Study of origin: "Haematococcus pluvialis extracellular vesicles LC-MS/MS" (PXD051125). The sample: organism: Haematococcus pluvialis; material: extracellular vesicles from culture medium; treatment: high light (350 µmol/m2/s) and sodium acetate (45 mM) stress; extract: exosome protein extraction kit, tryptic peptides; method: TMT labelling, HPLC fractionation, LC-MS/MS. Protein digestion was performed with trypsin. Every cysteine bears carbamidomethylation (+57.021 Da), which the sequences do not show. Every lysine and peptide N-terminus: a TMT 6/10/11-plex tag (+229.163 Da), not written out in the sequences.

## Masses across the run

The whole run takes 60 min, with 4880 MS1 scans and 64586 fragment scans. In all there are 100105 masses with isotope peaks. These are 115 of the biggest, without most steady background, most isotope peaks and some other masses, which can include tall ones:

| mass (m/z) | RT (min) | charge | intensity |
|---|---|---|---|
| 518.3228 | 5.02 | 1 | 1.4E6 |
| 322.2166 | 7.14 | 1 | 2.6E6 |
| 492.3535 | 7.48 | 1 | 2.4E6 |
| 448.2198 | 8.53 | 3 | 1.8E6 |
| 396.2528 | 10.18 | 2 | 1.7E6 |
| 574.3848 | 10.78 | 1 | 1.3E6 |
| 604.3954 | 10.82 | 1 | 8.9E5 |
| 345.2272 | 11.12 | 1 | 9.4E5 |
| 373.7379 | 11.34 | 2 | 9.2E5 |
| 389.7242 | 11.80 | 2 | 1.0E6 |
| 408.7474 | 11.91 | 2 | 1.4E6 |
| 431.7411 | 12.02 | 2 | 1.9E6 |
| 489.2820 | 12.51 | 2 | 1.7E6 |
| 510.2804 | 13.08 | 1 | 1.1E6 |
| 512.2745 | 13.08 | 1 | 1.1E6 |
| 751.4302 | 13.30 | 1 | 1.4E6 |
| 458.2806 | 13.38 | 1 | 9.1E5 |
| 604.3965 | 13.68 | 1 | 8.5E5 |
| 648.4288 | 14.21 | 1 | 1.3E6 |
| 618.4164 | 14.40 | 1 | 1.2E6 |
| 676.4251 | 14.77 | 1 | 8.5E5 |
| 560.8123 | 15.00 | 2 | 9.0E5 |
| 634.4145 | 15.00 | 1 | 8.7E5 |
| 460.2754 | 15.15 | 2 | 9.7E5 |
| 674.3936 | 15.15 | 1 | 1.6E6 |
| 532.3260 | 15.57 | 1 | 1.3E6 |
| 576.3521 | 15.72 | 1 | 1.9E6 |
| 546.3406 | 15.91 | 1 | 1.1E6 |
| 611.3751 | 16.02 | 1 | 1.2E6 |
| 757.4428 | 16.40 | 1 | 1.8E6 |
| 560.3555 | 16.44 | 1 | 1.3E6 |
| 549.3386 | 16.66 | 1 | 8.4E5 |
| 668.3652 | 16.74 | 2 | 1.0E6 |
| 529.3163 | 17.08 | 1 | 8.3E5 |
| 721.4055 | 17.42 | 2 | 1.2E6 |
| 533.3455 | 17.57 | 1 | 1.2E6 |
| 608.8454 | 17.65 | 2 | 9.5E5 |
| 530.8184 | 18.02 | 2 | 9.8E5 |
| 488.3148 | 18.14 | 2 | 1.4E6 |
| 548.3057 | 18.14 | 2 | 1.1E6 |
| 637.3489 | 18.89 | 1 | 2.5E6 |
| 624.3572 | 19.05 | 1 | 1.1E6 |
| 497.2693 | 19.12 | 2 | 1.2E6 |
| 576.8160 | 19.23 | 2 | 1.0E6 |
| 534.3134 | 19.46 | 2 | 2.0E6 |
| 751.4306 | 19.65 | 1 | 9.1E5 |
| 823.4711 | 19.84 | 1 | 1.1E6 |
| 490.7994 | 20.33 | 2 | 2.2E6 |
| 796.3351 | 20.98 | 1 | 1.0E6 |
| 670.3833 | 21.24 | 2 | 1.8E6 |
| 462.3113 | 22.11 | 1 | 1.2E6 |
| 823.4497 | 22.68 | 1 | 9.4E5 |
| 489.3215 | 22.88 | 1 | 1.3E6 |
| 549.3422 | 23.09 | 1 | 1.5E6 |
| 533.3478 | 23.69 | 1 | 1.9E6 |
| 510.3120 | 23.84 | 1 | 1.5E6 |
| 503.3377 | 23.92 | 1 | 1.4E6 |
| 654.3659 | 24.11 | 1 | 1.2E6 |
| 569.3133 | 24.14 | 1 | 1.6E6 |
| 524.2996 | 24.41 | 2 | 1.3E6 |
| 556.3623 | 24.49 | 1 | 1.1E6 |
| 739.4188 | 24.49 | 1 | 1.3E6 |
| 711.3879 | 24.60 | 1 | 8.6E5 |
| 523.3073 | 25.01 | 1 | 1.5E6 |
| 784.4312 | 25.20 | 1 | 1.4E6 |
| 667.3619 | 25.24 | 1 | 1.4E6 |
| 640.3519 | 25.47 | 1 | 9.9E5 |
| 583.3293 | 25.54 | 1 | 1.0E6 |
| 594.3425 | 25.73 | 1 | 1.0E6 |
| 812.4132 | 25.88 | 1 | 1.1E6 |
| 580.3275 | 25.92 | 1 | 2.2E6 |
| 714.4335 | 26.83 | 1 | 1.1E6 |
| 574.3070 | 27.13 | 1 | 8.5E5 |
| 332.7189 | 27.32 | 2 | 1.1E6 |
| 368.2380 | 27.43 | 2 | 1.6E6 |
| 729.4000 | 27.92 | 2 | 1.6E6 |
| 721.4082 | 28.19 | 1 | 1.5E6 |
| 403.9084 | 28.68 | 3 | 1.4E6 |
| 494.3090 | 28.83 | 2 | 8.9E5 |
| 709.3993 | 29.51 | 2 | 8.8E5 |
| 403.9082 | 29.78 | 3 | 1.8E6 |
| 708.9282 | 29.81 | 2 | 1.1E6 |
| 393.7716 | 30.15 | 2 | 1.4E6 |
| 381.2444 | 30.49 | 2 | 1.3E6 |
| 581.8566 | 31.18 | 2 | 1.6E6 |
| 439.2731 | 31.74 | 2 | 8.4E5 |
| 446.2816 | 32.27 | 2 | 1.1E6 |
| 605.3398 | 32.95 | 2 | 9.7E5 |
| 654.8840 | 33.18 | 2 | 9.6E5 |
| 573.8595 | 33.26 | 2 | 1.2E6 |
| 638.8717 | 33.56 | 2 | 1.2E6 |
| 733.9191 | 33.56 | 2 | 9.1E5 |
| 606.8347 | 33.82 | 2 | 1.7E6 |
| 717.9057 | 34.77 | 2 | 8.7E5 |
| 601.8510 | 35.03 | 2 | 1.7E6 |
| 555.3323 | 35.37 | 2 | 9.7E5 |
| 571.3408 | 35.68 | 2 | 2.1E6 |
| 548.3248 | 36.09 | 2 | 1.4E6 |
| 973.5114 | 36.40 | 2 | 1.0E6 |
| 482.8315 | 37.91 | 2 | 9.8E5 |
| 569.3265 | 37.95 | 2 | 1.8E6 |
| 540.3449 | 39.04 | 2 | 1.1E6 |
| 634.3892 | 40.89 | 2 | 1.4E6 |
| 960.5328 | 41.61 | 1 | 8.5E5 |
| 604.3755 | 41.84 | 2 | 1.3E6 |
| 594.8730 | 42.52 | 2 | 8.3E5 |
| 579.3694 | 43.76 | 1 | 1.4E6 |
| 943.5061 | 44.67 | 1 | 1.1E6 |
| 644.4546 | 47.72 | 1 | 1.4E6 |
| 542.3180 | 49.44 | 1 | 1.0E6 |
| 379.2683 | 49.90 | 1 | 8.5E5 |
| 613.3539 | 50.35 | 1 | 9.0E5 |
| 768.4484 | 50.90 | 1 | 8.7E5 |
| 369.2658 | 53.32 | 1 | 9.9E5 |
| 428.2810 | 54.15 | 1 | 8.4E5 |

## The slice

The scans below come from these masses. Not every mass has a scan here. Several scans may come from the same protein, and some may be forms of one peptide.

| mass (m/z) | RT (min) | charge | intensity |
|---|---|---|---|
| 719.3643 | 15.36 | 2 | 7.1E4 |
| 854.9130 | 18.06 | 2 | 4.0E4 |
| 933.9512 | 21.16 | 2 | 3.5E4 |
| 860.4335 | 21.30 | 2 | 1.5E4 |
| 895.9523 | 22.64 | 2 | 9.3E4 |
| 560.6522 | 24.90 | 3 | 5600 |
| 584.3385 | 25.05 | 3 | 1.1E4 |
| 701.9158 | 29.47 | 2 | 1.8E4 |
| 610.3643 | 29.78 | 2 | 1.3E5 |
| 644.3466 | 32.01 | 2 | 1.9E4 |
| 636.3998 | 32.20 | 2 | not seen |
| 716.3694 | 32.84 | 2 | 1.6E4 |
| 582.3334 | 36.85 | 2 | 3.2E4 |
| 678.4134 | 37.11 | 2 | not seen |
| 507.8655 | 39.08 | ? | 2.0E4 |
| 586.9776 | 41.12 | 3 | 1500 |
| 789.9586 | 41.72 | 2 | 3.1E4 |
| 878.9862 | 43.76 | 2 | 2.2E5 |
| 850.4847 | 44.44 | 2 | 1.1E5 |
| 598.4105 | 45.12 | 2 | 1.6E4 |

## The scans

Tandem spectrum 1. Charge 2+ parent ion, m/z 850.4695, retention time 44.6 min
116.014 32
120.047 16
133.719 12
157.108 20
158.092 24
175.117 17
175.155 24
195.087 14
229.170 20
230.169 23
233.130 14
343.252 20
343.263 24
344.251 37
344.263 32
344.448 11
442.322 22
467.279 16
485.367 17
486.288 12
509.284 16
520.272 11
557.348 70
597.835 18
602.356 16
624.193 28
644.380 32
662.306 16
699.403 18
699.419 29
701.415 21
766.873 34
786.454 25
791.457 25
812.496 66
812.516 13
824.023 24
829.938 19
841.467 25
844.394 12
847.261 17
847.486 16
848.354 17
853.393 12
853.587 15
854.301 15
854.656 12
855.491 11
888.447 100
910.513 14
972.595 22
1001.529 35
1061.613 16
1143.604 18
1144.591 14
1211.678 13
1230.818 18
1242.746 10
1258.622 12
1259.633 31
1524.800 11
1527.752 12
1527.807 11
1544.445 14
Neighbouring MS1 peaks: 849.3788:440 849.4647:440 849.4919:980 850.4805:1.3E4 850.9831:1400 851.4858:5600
Proposed peptide: IVDSEDLPLNISR
Match confidence: secure
Protein: Heat shock protein 90 (HaLaN_26538, A0A6A0A6F3, Haematococcus lacustris)
Interpreted peaks: {"175.117": "y(1)", "602.356": "y(5)", "699.419": "y(6)", "812.496": "y(7)", "1143.604": "y(10)", "1258.622": "y(11)", "343.252": "b(1)", "442.322": "b(2)", "557.348": "b(3)", "644.380": "b(4)", "888.447": "b(6)", "1001.529": "b(7)", "1211.678": "b(9)", "157.108": "y(1)-H2O", "158.092": "y(1)-NH3", "910.513": "y(8)-NH3", "520.272": "y(9)-NH3^2", "841.467": "prec-H2O^2", "230.169": "cleaved tag"}

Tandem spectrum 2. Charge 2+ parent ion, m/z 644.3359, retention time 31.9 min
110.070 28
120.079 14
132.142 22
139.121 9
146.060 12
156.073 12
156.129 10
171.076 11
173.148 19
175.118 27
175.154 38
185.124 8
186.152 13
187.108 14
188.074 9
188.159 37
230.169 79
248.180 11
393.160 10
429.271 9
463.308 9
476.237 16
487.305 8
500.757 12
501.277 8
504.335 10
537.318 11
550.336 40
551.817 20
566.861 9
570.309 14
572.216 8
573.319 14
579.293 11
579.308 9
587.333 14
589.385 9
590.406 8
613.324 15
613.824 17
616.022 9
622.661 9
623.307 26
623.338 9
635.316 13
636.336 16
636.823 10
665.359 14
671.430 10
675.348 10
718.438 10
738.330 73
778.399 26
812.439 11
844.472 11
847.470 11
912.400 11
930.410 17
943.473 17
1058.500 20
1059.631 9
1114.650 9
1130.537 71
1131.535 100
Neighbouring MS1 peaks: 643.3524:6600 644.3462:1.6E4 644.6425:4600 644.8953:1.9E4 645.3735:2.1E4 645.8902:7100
Proposed peptide: DMFDSSK
Match confidence: secure
Protein: Heat shock protein 90 (HaLaN_26538, A0A6A0A6F3, Haematococcus lacustris)
Interpreted peaks: {"463.308": "y(2)", "550.336": "y(3)", "665.359": "y(4)", "812.439": "y(5)", "943.473": "y(6)", "476.237": "b(2)", "623.307": "b(3)", "738.330": "b(4)", "912.400": "b(6)", "120.079": "immonium F", "230.169": "cleaved tag"}

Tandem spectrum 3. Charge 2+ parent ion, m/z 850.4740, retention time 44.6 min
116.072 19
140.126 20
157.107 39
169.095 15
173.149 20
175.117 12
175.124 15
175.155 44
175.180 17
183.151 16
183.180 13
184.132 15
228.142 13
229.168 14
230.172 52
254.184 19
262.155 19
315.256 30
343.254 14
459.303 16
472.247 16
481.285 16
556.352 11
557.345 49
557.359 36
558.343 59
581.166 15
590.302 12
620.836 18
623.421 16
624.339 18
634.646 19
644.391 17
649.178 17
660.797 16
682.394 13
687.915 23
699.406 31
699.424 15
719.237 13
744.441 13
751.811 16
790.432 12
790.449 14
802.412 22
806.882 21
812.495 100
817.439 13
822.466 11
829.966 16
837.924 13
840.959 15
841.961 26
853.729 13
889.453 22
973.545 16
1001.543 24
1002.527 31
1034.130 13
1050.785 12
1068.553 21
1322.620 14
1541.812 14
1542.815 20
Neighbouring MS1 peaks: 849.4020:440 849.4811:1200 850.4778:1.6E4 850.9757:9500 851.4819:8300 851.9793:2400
Same precursor as scan 1 and at about the same time. The peaks in common include scan 1's b(1), b(3), b(4), b(7), y(1), y(6) and y(7).
Proposed peptide: IVDSEDLPLNISR
Match confidence: secure
Protein: Heat shock protein 90 (HaLaN_26538, A0A6A0A6F3, Haematococcus lacustris)
Interpreted peaks: {"175.117": "y(1)", "262.155": "y(2)", "699.406": "y(6)", "812.495": "y(7)", "343.254": "b(1)", "557.345": "b(3)", "644.391": "b(4)", "1001.543": "b(7)", "157.107": "y(1)-H2O", "472.247": "y(4)-NH3", "682.394": "y(6)-NH3", "315.256": "a(1)", "973.545": "a(7)", "841.961": "prec-NH3^2", "230.172": "cleaved tag"}

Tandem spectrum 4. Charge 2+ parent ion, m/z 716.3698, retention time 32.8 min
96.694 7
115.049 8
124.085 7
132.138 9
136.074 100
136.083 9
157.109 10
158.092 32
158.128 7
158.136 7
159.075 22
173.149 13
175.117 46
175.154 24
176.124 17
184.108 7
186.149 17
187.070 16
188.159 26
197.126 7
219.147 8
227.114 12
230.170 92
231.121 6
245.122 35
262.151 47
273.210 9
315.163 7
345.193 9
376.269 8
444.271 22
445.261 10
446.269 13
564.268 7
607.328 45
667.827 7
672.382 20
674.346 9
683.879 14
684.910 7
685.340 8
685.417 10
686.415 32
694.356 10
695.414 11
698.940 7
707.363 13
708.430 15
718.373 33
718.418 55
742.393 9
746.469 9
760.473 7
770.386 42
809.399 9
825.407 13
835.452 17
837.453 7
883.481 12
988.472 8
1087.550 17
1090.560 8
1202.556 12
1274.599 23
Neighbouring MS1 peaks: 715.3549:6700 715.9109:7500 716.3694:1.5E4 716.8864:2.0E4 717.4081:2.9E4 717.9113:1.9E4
Proposed peptide: DVYYITGESR
Match confidence: secure
Protein: a variant or close relative of Heat shock protein 90 (HaLaN_26538, A0A6A0A6F3, Haematococcus lacustris)
Interpreted peaks: {"175.117": "y(1)", "262.151": "y(2)", "825.407": "y(7)", "988.472": "y(8)", "1087.550": "y(9)", "345.193": "b(1)", "444.271": "b(2)", "607.328": "b(3)", "770.386": "b(4)", "883.481": "b(5)", "157.109": "y(1)-H2O", "158.092": "y(1)-NH3", "245.122": "y(2)-NH3", "742.393": "a(4)", "707.363": "prec-H2O^2", "136.074": "immonium Y", "230.170": "cleaved tag"}

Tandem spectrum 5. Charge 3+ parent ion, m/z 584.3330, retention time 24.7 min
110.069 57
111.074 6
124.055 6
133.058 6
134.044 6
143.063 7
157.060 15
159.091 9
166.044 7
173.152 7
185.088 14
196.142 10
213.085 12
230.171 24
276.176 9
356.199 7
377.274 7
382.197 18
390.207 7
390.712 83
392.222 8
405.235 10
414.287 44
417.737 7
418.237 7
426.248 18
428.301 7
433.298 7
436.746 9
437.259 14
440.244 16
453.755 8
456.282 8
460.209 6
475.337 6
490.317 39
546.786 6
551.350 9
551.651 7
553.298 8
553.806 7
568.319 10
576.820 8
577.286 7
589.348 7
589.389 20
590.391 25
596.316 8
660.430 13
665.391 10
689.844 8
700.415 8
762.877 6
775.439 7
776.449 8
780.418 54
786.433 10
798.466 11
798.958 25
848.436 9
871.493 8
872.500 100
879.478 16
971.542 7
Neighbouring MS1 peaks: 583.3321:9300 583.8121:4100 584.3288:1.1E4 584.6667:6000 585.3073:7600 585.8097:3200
Proposed peptide: ALHNDVPDAVNK
Match confidence: secure
Protein: BPI/LBP/CETP N-terminal domain protein (HaLaN_04885, A0A699YK95, Haematococcus lacustris)
Interpreted peaks: {"490.317": "y(2)", "589.389": "y(3)", "660.430": "y(4)", "775.439": "y(5)", "872.500": "y(6)", "414.287": "b(2)", "551.350": "b(3)", "276.176": "b(3)^2", "665.391": "b(4)", "780.418": "b(5)", "390.712": "b(5)^2", "879.478": "b(6)", "440.244": "b(6)^2", "382.197": "b(5)-NH3^2", "213.085": "int. PD", "110.069": "immonium H", "230.171": "cleaved tag", "111.074": "immonium H 13C"}

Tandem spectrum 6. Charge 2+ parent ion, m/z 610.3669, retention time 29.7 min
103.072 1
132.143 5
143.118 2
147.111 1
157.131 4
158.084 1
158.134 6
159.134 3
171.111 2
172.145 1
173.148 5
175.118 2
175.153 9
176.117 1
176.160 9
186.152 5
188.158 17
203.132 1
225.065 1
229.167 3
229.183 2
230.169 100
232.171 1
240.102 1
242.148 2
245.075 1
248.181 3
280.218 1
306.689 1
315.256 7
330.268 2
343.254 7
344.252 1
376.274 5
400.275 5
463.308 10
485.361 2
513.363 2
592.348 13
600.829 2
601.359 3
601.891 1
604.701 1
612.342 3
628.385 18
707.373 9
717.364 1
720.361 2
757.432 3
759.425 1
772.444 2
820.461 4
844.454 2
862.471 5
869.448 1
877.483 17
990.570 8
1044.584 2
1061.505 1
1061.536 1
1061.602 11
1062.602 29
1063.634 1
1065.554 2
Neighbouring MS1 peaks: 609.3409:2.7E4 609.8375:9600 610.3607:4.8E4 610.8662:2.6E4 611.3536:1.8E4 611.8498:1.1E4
Proposed peptide: LGIDESK
Match confidence: secure
Protein: acetyl-CoA C-acyltransferase (HaLaN_04395, A0A699YQV7, Haematococcus lacustris)
Interpreted peaks: {"376.274": "y(1)", "463.308": "y(2)", "592.348": "y(3)", "707.373": "y(4)", "820.461": "y(5)", "877.483": "y(6)", "343.254": "b(1)", "400.275": "b(2)", "513.363": "b(3)", "628.385": "b(4)", "757.432": "b(5)", "844.454": "b(6)", "315.256": "a(1)", "485.361": "a(3)", "601.359": "prec-H2O^2", "230.169": "cleaved tag"}

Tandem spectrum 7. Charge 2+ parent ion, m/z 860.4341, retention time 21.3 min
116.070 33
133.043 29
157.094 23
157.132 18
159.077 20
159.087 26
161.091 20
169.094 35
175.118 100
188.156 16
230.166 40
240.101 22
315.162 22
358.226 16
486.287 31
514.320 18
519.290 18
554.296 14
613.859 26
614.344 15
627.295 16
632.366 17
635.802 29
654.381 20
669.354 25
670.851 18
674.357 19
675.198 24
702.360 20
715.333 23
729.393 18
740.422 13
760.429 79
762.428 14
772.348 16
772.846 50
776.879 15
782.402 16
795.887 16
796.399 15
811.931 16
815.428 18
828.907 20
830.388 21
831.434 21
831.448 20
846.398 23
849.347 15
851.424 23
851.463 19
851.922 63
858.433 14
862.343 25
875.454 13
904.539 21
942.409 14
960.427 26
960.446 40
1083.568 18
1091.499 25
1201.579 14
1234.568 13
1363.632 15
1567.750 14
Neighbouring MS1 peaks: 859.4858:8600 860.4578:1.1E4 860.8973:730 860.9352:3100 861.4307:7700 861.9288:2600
Proposed peptide: QQQACDQLSASVR
Match confidence: secure
Protein: Uncharacterized protein (HaLaN_03241, A0A699YFQ9, Haematococcus lacustris)
Interpreted peaks: {"175.118": "y(1)", "519.290": "y(5)", "632.366": "y(6)", "760.429": "y(7)", "875.454": "y(8)", "1234.568": "y(11)", "358.226": "b(1)", "486.287": "b(2)", "614.344": "b(3)", "960.446": "b(6)", "1201.579": "b(8)", "858.433": "y(8)-NH3", "851.424": "prec-H2O^2", "851.922": "prec-NH3^2", "133.043": "immonium C(cam)"}

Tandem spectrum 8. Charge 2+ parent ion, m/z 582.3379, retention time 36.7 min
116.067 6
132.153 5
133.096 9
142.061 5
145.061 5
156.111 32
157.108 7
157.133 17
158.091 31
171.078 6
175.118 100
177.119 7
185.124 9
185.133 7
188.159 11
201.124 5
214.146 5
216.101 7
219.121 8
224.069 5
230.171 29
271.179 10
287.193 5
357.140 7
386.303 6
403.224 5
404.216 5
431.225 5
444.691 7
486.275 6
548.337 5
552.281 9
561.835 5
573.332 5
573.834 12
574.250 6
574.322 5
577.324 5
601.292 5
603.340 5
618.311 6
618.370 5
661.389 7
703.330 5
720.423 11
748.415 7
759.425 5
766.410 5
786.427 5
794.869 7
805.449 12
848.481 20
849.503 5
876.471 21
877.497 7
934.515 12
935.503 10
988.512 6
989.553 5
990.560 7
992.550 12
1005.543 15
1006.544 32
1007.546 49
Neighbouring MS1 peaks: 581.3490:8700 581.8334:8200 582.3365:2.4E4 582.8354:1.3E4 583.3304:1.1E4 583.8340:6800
Proposed peptide: GLFNSGALR
Match confidence: secure
Protein: BPI/LBP/CETP N-terminal domain protein (HaLaN_04885, A0A699YK95, Haematococcus lacustris)
Interpreted peaks: {"175.118": "y(1)", "877.497": "y(8)", "287.193": "b(1)", "661.389": "b(4)", "748.415": "b(5)", "805.449": "b(6)", "876.471": "b(7)", "989.553": "b(8)", "157.108": "y(1)-H2O", "158.091": "y(1)-NH3", "271.179": "y(2)-NH3", "486.275": "y(5)-NH3", "720.423": "a(5)", "848.481": "a(7)", "573.332": "prec-H2O^2", "573.834": "prec-NH3^2", "230.171": "cleaved tag"}

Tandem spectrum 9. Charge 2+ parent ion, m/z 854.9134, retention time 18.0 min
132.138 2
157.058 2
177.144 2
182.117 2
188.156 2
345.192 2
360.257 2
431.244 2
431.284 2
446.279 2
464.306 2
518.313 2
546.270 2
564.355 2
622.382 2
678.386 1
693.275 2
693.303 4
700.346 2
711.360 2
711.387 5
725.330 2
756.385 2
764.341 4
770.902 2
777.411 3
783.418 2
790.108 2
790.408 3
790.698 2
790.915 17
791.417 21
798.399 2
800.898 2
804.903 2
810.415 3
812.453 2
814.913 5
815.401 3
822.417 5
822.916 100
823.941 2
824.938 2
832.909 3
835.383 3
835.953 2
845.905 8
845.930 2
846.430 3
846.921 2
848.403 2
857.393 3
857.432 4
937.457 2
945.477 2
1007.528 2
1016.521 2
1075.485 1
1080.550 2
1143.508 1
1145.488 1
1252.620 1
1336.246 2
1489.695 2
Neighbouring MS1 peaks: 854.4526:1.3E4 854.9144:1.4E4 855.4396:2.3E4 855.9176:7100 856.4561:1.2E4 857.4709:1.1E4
Proposed peptide: DNSM(ox)AAYM(ox)TSK
Match confidence: probable
Protein: Heat shock protein 90 (HaLaN_26538, A0A6A0A6F3, Haematococcus lacustris)
Interpreted peaks: {"564.355": "y(3)", "711.387": "y(4)", "945.477": "y(6)", "1016.521": "y(7)", "345.192": "b(1)", "546.270": "b(3)", "693.303": "b(4)", "764.341": "b(5)", "835.383": "b(6)", "1145.488": "b(8)", "446.279": "y(2)-NH3", "857.432": "y(5)-NH3", "700.346": "b(5)-CH4SO", "431.244": "a(2)", "822.916": "prec-CH4SO^2", "845.905": "prec-H2O^2"}

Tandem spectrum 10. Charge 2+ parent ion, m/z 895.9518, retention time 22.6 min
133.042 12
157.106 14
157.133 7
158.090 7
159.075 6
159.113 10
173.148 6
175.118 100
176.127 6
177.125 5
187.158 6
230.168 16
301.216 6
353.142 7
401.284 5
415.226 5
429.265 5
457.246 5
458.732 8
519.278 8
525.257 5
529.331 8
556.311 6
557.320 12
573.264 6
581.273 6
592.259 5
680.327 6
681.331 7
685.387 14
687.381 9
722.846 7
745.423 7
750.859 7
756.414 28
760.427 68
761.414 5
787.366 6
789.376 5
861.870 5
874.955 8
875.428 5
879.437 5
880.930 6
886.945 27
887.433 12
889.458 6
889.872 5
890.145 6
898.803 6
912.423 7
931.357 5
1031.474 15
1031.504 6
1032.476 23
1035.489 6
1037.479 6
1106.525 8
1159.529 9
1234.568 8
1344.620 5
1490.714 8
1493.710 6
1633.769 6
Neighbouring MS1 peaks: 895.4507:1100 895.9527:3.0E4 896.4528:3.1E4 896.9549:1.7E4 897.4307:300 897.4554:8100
Against scan 7, this peptide measures about 71.04 Da heavier. Shared peaks include scan 7's y(1), y(7) and y(11). Shifted by that mass: that scan's b(1) to 429.265 (b(2) here), b(2) to 557.320 (b(3) here), b(3) to 685.387 (b(4) here), b(6) to 1031.474 (b(7) here).
Proposed peptide: AQQQACDQLSASVR
Match confidence: secure
Protein: a variant or close relative of Uncharacterized protein (HaLaN_03241, A0A699YFQ9, Haematococcus lacustris)
Interpreted peaks: {"175.118": "y(1)", "760.427": "y(7)", "1035.489": "y(9)", "1106.525": "y(10)", "1234.568": "y(11)", "1490.714": "y(13)", "429.265": "b(2)", "557.320": "b(3)", "685.387": "b(4)", "756.414": "b(5)", "1031.474": "b(7)", "1159.529": "b(8)", "157.106": "y(1)-H2O", "158.090": "y(1)-NH3", "415.226": "y(4)-NH3", "1344.620": "y(12)-H2O", "529.331": "a(3)", "886.945": "prec-H2O^2", "887.433": "prec-NH3^2", "159.075": "int. SA", "133.042": "immonium C(cam)", "230.168": "cleaved tag"}

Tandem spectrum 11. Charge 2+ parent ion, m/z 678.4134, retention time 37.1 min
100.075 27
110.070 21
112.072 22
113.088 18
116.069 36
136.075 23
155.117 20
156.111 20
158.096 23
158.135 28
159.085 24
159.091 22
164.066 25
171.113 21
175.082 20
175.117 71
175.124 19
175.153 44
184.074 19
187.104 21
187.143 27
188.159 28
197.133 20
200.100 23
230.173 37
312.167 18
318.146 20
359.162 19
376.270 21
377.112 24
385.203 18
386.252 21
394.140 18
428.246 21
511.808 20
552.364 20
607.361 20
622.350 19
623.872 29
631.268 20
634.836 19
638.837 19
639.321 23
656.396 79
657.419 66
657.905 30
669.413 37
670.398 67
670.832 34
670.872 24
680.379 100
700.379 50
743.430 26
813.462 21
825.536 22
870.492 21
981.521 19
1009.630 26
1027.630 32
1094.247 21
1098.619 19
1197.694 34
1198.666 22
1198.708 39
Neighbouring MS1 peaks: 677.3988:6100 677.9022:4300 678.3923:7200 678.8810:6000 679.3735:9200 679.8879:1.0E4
Proposed peptide: GVNLLVTTPGR
Match confidence: probable
Protein: RNA helicase (HaLaN_00823, A0A699Y7R8, Haematococcus lacustris)
Interpreted peaks: {"175.117": "y(1)", "743.430": "y(7)", "825.536": "b(6)", "1027.630": "b(8)", "312.167": "y(3)-NH3", "1009.630": "b(8)-H2O", "669.413": "prec-H2O^2", "230.173": "cleaved tag"}

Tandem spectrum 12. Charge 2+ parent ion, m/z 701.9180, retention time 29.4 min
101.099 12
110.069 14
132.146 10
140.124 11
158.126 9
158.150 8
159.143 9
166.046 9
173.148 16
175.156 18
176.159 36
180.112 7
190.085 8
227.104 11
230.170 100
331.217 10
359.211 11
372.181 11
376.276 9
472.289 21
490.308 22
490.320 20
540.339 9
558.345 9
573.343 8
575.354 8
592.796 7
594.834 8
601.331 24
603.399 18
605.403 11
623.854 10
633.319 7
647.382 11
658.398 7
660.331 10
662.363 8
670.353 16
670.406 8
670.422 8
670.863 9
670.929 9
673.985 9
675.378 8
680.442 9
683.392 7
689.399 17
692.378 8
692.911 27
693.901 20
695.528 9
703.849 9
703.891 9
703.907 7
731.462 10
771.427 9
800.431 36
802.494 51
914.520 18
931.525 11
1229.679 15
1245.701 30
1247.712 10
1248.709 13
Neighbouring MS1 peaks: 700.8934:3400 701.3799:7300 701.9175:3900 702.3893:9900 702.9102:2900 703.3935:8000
Proposed peptide: ELEAQINK
Match confidence: secure
Protein: J domain-containing protein (HaLaN_21355, A0A699ZNF6, Haematococcus lacustris)
Interpreted peaks: {"376.276": "y(1)", "490.320": "y(2)", "603.399": "y(3)", "731.462": "y(4)", "802.494": "y(5)", "931.525": "y(6)", "359.211": "b(1)", "472.289": "b(2)", "601.331": "b(3)", "800.431": "b(5)", "914.520": "y(6)-NH3", "331.217": "a(1)", "573.343": "a(3)", "692.911": "prec-H2O^2", "230.170": "cleaved tag"}

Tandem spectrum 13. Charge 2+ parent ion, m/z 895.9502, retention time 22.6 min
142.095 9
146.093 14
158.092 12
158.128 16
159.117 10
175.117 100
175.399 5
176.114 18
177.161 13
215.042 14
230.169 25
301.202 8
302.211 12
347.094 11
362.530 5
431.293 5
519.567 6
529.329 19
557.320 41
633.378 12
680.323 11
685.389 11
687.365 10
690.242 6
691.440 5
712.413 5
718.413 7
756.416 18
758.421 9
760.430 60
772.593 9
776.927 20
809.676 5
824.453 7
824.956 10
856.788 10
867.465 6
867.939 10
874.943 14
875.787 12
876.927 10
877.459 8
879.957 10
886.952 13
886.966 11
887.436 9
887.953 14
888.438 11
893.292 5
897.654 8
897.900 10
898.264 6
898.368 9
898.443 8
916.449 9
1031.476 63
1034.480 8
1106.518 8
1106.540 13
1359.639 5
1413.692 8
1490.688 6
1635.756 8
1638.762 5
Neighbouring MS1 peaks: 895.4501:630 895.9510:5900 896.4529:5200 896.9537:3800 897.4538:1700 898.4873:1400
Same precursor as scan 10 and at about the same time. Shared peaks include that scan's b(3), b(4), b(5), b(7), y(1), y(7), y(10) and y(13).
Proposed peptide: AQQQACDQLSASVR
Match confidence: secure
Protein: a variant or close relative of Uncharacterized protein (HaLaN_03241, A0A699YFQ9, Haematococcus lacustris)
Interpreted peaks: {"175.117": "y(1)", "760.430": "y(7)", "1106.518": "y(10)", "1490.688": "y(13)", "301.202": "b(1)", "557.320": "b(3)", "685.389": "b(4)", "756.416": "b(5)", "916.449": "b(6)", "1031.476": "b(7)", "1359.639": "b(10)", "158.092": "y(1)-NH3", "898.443": "b(6)-H2O", "529.329": "a(3)", "886.952": "prec-H2O^2", "887.436": "prec-NH3^2", "230.169": "cleaved tag"}

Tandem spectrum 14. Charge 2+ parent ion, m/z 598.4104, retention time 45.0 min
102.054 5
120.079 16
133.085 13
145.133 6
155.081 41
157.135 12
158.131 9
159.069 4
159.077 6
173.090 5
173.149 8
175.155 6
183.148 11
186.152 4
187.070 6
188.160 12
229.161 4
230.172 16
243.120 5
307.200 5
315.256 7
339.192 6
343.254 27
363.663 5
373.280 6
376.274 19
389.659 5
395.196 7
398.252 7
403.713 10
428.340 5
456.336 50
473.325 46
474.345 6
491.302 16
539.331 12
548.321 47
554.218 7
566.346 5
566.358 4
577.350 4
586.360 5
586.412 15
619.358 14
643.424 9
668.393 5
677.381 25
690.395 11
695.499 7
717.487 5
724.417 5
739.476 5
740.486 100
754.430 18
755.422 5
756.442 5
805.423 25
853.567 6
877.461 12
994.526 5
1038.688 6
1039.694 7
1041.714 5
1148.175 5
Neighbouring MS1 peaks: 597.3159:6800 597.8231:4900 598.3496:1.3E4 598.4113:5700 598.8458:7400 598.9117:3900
Proposed peptide: LIPGLPK
Match confidence: secure
Protein: BPI/LBP/CETP N-terminal domain protein (HaLaN_04885, A0A699YK95, Haematococcus lacustris)
Interpreted peaks: {"376.274": "y(1)", "473.325": "y(2)", "586.412": "y(3)", "643.424": "y(4)", "740.486": "y(5)", "853.567": "y(6)", "343.254": "b(1)", "456.336": "b(2)", "315.256": "a(1)", "428.340": "a(2)"}

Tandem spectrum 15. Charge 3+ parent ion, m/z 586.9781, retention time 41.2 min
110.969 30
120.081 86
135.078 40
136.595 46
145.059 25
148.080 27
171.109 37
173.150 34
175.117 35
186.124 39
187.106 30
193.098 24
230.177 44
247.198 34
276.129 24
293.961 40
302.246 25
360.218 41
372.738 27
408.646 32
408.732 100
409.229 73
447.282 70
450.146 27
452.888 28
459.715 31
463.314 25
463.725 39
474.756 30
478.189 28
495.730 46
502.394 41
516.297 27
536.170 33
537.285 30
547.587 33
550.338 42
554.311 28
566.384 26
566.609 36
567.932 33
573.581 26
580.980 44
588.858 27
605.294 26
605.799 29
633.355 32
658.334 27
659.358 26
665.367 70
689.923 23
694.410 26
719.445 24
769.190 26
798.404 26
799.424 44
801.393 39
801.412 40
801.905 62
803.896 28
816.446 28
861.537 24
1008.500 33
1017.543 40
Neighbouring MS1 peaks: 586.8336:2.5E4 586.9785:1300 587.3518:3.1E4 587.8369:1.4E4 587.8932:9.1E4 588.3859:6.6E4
Against scan 2, this peptide measures about 471.26 Da heavier. Shared peaks include that scan's y(2), y(3) and y(4).
Proposed peptide: RAPFDMFDSSK
Match confidence: probable
Protein: Heat shock protein 90 (HaLaN_26538, A0A6A0A6F3, Haematococcus lacustris)
Interpreted peaks: {"463.314": "y(2)", "550.338": "y(3)", "665.367": "y(4)", "816.446": "b(5)", "408.732": "b(5)^2", "605.294": "b(8)^2", "463.725": "y(6)-NH3^2", "799.424": "b(5)-NH3", "580.980": "prec-H2O^3", "120.081": "immonium F", "605.799": "b(8)^2 13C"}

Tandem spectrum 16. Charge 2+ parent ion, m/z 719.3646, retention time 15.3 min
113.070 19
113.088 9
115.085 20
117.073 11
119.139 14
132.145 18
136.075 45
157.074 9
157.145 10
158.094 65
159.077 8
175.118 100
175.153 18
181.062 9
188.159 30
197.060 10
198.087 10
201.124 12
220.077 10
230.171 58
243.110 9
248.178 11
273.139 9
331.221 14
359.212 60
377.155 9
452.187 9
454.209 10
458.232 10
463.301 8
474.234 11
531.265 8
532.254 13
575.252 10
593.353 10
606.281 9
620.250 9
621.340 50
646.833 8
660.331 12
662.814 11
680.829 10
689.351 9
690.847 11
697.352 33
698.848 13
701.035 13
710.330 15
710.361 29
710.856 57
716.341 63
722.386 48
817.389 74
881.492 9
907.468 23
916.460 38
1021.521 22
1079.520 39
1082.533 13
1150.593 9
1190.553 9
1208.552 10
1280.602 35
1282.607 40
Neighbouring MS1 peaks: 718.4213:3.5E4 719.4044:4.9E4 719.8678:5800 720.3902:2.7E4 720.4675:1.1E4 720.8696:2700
Proposed peptide: EYVTGQGGQNR
Match confidence: secure
Protein: CAP-Gly domain-containing protein (HaLaN_07622, A0A699YP04, Haematococcus lacustris)
Interpreted peaks: {"175.118": "y(1)", "474.234": "y(4)", "531.265": "y(5)", "716.341": "y(7)", "817.389": "y(8)", "916.460": "y(9)", "1079.520": "y(10)", "359.212": "b(1)", "621.340": "b(3)", "722.386": "b(4)", "907.468": "b(6)", "1021.521": "b(8)", "158.094": "y(1)-NH3", "331.221": "a(1)", "593.353": "a(3)", "710.361": "prec-H2O^2", "710.856": "prec-NH3^2", "159.077": "int. TG", "201.124": "int. VT", "243.110": "int. QN", "136.075": "immonium Y", "230.171": "cleaved tag"}

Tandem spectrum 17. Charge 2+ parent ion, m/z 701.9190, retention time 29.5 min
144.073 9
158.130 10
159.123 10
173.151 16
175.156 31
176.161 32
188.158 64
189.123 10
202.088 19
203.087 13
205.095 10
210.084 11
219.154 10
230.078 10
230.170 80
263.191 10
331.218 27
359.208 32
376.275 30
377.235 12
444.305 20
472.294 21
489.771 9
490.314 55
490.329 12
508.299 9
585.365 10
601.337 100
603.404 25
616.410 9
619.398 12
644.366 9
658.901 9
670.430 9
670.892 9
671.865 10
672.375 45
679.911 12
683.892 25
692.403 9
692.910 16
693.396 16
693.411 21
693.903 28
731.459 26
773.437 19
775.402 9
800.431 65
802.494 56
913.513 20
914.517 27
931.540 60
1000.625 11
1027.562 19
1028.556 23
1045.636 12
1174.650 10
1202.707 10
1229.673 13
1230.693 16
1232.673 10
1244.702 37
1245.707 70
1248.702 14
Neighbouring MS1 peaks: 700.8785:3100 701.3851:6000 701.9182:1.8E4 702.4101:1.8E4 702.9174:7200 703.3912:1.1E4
Same precursor as scan 12 and at about the same time. The peaks in common include that scan's b(3), b(5), y(1), y(2), y(3), y(4), y(5) and y(6).
Proposed peptide: ELEAQINK
Match confidence: secure
Protein: J domain-containing protein (HaLaN_21355, A0A699ZNF6, Haematococcus lacustris)
Interpreted peaks: {"376.275": "y(1)", "490.314": "y(2)", "603.404": "y(3)", "731.459": "y(4)", "802.494": "y(5)", "931.540": "y(6)", "359.208": "b(1)", "472.294": "b(2)", "601.337": "b(3)", "672.375": "b(4)", "800.431": "b(5)", "913.513": "b(6)", "1027.562": "b(7)", "914.517": "y(6)-NH3", "331.218": "a(1)", "444.305": "a(2)", "692.910": "prec-H2O^2", "693.411": "prec-NH3^2", "230.170": "cleaved tag"}

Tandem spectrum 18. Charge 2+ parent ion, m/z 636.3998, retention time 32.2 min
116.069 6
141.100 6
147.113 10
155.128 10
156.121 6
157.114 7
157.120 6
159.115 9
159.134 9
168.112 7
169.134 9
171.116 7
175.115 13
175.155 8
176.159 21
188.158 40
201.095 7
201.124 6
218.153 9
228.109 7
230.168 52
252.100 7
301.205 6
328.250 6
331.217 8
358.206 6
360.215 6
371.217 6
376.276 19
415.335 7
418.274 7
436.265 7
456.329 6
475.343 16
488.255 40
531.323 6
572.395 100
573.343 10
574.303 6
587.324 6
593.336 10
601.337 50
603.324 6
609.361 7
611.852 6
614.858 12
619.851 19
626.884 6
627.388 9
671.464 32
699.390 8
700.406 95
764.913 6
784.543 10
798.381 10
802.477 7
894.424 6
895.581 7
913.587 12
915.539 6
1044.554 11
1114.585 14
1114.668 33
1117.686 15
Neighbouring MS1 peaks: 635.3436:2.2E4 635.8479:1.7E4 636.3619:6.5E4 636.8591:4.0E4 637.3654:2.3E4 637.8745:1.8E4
Proposed peptide: EEIVPVK
Match confidence: secure
Protein: acetyl-CoA C-acyltransferase (HaLaN_04395, A0A699YQV7, Haematococcus lacustris)
Interpreted peaks: {"376.276": "y(1)", "475.343": "y(2)", "572.395": "y(3)", "671.464": "y(4)", "784.543": "y(5)", "913.587": "y(6)", "488.255": "b(2)", "601.337": "b(3)", "700.406": "b(4)", "895.581": "y(6)-H2O", "331.217": "a(1)", "573.343": "a(3)", "230.168": "cleaved tag"}

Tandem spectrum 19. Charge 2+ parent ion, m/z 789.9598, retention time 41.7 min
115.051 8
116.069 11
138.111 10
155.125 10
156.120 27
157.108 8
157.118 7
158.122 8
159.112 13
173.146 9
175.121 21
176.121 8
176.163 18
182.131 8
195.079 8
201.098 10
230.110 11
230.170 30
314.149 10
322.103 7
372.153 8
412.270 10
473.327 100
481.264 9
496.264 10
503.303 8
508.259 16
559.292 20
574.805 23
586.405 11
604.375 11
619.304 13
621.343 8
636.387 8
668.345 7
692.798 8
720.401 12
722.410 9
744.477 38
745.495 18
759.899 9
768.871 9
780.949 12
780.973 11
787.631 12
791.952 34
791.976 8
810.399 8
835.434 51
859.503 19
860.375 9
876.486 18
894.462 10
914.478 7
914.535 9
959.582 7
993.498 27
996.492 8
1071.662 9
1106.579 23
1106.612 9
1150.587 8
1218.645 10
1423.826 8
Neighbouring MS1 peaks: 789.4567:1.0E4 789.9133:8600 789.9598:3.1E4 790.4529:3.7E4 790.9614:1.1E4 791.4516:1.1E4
Proposed peptide: YDLVDGTIPK
Match confidence: secure
Protein: BPI/LBP/CETP N-terminal domain protein (HaLaN_04885, A0A699YK95, Haematococcus lacustris)
Interpreted peaks: {"473.327": "y(2)", "586.405": "y(3)", "744.477": "y(5)", "859.503": "y(6)", "1071.662": "y(8)", "508.259": "b(2)", "621.343": "b(3)", "720.401": "b(4)", "835.434": "b(5)", "993.498": "b(7)", "1106.579": "b(8)", "780.949": "prec-H2O^2", "230.170": "cleaved tag"}

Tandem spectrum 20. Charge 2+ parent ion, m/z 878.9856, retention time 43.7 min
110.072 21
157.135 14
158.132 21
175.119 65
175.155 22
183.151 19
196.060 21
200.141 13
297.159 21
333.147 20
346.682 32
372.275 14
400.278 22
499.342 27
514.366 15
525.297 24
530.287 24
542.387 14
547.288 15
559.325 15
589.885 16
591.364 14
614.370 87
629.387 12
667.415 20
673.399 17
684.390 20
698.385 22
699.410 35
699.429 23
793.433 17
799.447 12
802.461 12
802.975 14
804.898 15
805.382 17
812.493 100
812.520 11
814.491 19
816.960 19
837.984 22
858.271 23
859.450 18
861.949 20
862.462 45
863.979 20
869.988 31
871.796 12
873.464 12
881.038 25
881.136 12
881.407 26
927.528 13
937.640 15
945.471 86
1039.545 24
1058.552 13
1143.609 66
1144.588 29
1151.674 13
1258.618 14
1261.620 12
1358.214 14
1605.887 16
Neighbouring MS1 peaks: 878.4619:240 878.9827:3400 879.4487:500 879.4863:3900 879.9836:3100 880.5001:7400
Against scan 3, this peptide measures about 57.02 Da heavier. Recurring here: scan 3's y(1), y(6) and y(7). Shifted by that mass: that scan's b(1) to 400.278 (b(2) here), b(3) to 614.370 (b(4) here), b(7) to 1058.552 (b(8) here).
Proposed peptide: GIVDSEDLPLNISR
Match confidence: secure
Protein: Heat shock protein 90 (HaLaN_26538, A0A6A0A6F3, Haematococcus lacustris)
Interpreted peaks: {"175.119": "y(1)", "699.410": "y(6)", "812.493": "y(7)", "927.528": "y(8)", "1143.609": "y(10)", "1258.618": "y(11)", "400.278": "b(2)", "499.342": "b(3)", "614.370": "b(4)", "945.471": "b(7)", "1058.552": "b(8)", "1039.545": "y(9)-NH3", "372.275": "a(2)", "869.988": "prec-H2O^2"}

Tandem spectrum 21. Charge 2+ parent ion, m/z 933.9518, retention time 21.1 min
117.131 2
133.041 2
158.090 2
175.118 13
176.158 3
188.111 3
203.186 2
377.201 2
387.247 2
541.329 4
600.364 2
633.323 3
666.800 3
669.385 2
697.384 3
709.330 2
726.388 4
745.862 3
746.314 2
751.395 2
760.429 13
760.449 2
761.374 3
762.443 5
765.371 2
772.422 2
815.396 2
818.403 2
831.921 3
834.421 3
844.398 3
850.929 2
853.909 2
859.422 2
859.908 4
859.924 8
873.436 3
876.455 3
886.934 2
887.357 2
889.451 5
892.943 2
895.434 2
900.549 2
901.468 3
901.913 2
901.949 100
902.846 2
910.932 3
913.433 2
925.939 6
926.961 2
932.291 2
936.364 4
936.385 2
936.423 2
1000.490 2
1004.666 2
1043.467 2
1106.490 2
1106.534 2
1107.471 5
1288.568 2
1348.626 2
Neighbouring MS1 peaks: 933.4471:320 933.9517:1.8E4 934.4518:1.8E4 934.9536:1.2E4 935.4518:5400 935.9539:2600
Relative to scan 7, the neutral mass is about 147.04 Da heavier. The peaks in common include scan 7's y(1) and y(7). Shifted by that mass: scan 7's b(2) to 633.323 (b(3) here), b(3) to 761.374 (b(4) here), b(6) to 1107.471 (b(7) here), b(8) to 1348.626 (b(9) here).
Proposed peptide: M(ox)QQQACDQLSASVR
Match confidence: probable
Protein: Uncharacterized protein (HaLaN_03241, A0A699YFQ9, Haematococcus lacustris)
Interpreted peaks: {"175.118": "y(1)", "760.429": "y(7)", "1106.534": "y(10)", "745.862": "y(13)^2", "377.201": "b(1)", "633.323": "b(3)", "761.374": "b(4)", "1107.471": "b(7)", "1348.626": "b(9)", "158.090": "y(1)-NH3", "697.384": "b(4)-CH4SO", "815.396": "b(5)-NH3", "901.949": "prec-CH4SO^2", "133.041": "immonium C(cam)"}

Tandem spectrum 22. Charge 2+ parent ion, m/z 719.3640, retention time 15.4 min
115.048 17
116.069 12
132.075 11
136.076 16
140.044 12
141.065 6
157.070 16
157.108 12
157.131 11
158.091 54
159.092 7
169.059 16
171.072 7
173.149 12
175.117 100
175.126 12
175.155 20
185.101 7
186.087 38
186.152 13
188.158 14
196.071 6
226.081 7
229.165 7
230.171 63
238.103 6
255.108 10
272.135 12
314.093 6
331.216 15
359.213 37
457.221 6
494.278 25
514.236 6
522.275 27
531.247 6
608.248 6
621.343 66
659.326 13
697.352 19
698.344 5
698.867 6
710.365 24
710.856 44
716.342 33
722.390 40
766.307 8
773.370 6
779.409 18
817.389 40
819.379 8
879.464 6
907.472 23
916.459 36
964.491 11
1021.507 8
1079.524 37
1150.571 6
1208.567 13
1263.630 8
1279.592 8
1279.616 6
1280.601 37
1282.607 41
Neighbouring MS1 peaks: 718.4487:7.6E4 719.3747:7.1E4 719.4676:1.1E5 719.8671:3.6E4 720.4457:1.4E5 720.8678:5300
The same precursor as scan 16 and at about the same time. The peaks in common include scan 16's b(4), b(6), b(8), y(1), y(7), y(8), y(9) and y(10).
Proposed peptide: EYVTGQGGQNR
Match confidence: secure
Protein: CAP-Gly domain-containing protein (HaLaN_07622, A0A699YP04, Haematococcus lacustris)
Interpreted peaks: {"175.117": "y(1)", "659.326": "y(6)", "716.342": "y(7)", "817.389": "y(8)", "916.459": "y(9)", "1079.524": "y(10)", "359.213": "b(1)", "522.275": "b(2)", "621.343": "b(3)", "722.390": "b(4)", "779.409": "b(5)", "907.472": "b(6)", "964.491": "b(7)", "1021.507": "b(8)", "1263.630": "b(10)", "157.108": "y(1)-H2O", "158.091": "y(1)-NH3", "272.135": "y(2)-NH3", "457.221": "y(4)-NH3", "514.236": "y(5)-NH3", "331.216": "a(1)", "494.278": "a(2)", "710.365": "prec-H2O^2", "710.856": "prec-NH3^2", "186.087": "int. GQ", "136.076": "immonium Y", "230.171": "cleaved tag", "159.092": "y(1)-NH3 13C"}

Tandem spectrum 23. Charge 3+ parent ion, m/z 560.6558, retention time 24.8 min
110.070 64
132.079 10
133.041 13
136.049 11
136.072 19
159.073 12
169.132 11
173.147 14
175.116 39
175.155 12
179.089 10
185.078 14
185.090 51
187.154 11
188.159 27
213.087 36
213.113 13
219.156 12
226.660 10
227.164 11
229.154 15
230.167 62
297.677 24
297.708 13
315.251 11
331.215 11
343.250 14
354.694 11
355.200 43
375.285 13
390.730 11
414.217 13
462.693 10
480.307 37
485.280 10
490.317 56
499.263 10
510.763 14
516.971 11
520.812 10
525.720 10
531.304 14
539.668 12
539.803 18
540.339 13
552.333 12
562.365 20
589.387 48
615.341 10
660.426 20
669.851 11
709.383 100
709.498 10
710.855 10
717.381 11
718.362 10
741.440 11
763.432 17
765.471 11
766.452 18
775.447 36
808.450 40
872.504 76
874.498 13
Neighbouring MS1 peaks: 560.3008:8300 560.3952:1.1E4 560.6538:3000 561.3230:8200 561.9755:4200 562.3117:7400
Compared with scan 5, this peptide measures about 71.03 Da lighter. The peaks in common include scan 5's y(2), y(3), y(4), y(5) and y(6). Shifted by that mass, divided by the ion's charge: scan 5's b(2) to 343.250 (b(1) here), b(3) to 480.307 (b(2) here), b(5) to 709.383 (b(4) here), b(5)^2 to 355.200 (b(4)^2 here), b(6) to 808.450 (b(5) here).
Proposed peptide: LHNDVPDAVNK
Match confidence: secure
Protein: BPI/LBP/CETP N-terminal domain protein (HaLaN_04885, A0A699YK95, Haematococcus lacustris)
Interpreted peaks: {"490.317": "y(2)", "589.387": "y(3)", "660.426": "y(4)", "775.447": "y(5)", "872.504": "y(6)", "343.250": "b(1)", "480.307": "b(2)", "297.677": "b(3)^2", "709.383": "b(4)", "355.200": "b(4)^2", "808.450": "b(5)", "510.763": "b(7)^2", "185.090": "int. PD-CO", "213.087": "int. PD", "110.070": "immonium H"}

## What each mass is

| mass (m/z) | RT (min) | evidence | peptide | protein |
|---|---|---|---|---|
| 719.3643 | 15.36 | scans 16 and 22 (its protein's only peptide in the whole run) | EYVTGQGGQNR | CAP-Gly domain-containing protein (A0A699YP04) (rests on one peptide) |
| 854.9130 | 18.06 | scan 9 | DNSM(ox)AAYM(ox)TSK | Heat shock protein 90 (A0A6A0A6F3) |
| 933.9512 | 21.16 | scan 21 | M(ox)QQQACDQLSASVR | Uncharacterized protein (A0A699YFQ9) |
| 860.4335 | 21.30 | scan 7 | QQQACDQLSASVR | Uncharacterized protein (A0A699YFQ9) |
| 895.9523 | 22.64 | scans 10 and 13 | AQQQACDQLSASVR | a variant or close relative of Uncharacterized protein (A0A699YFQ9) |
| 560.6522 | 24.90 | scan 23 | LHNDVPDAVNK | BPI/LBP/CETP N-terminal domain protein (A0A699YK95) |
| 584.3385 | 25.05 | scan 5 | ALHNDVPDAVNK | BPI/LBP/CETP N-terminal domain protein (A0A699YK95) |
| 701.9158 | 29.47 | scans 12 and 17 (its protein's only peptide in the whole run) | ELEAQINK | J domain-containing protein (A0A699ZNF6) (rests on one peptide) |
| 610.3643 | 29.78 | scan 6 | LGIDESK | acetyl-CoA C-acyltransferase (A0A699YQV7) |
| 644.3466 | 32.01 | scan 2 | DMFDSSK | Heat shock protein 90 (A0A6A0A6F3) |
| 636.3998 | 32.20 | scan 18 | EEIVPVK | acetyl-CoA C-acyltransferase (A0A699YQV7) |
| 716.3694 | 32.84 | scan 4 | DVYYITGESR | a variant or close relative of Heat shock protein 90 (A0A6A0A6F3) |
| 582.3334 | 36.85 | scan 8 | GLFNSGALR | BPI/LBP/CETP N-terminal domain protein (A0A699YK95) |
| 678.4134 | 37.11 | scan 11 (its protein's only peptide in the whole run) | GVNLLVTTPGR | RNA helicase (A0A699Y7R8) (rests on one peptide) |
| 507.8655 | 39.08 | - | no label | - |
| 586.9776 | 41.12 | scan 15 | RAPFDMFDSSK | Heat shock protein 90 (A0A6A0A6F3) |
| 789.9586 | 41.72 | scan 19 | YDLVDGTIPK | BPI/LBP/CETP N-terminal domain protein (A0A699YK95) |
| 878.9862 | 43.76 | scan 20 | GIVDSEDLPLNISR | Heat shock protein 90 (A0A6A0A6F3) |
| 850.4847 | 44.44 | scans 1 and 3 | IVDSEDLPLNISR | Heat shock protein 90 (A0A6A0A6F3) |
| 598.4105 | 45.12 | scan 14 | LIPGLPK | BPI/LBP/CETP N-terminal domain protein (A0A699YK95) |

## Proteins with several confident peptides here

- Scans 1, 2, 3, 4, 9, 15 and 20: 6 peptides of Heat shock protein 90 (HaLaN_26538, A0A6A0A6F3, Haematococcus lacustris) or of its close relatives.
- Scans 5, 8, 14, 19 and 23: 5 peptides of BPI/LBP/CETP N-terminal domain protein (HaLaN_04885, A0A699YK95, Haematococcus lacustris). These scans cover residues 215-226, 315-333 and 344-350 of its 445 residues.
- Scans 6 and 18: 2 peptides of acetyl-CoA C-acyltransferase (HaLaN_04395, A0A699YQV7, Haematococcus lacustris). These scans cover residues 340-346 and 468-474 of its 586 residues.
- Scans 7, 10, 13 and 21: 3 peptides of Uncharacterized protein (HaLaN_03241, A0A699YFQ9, Haematococcus lacustris) or of its close relatives.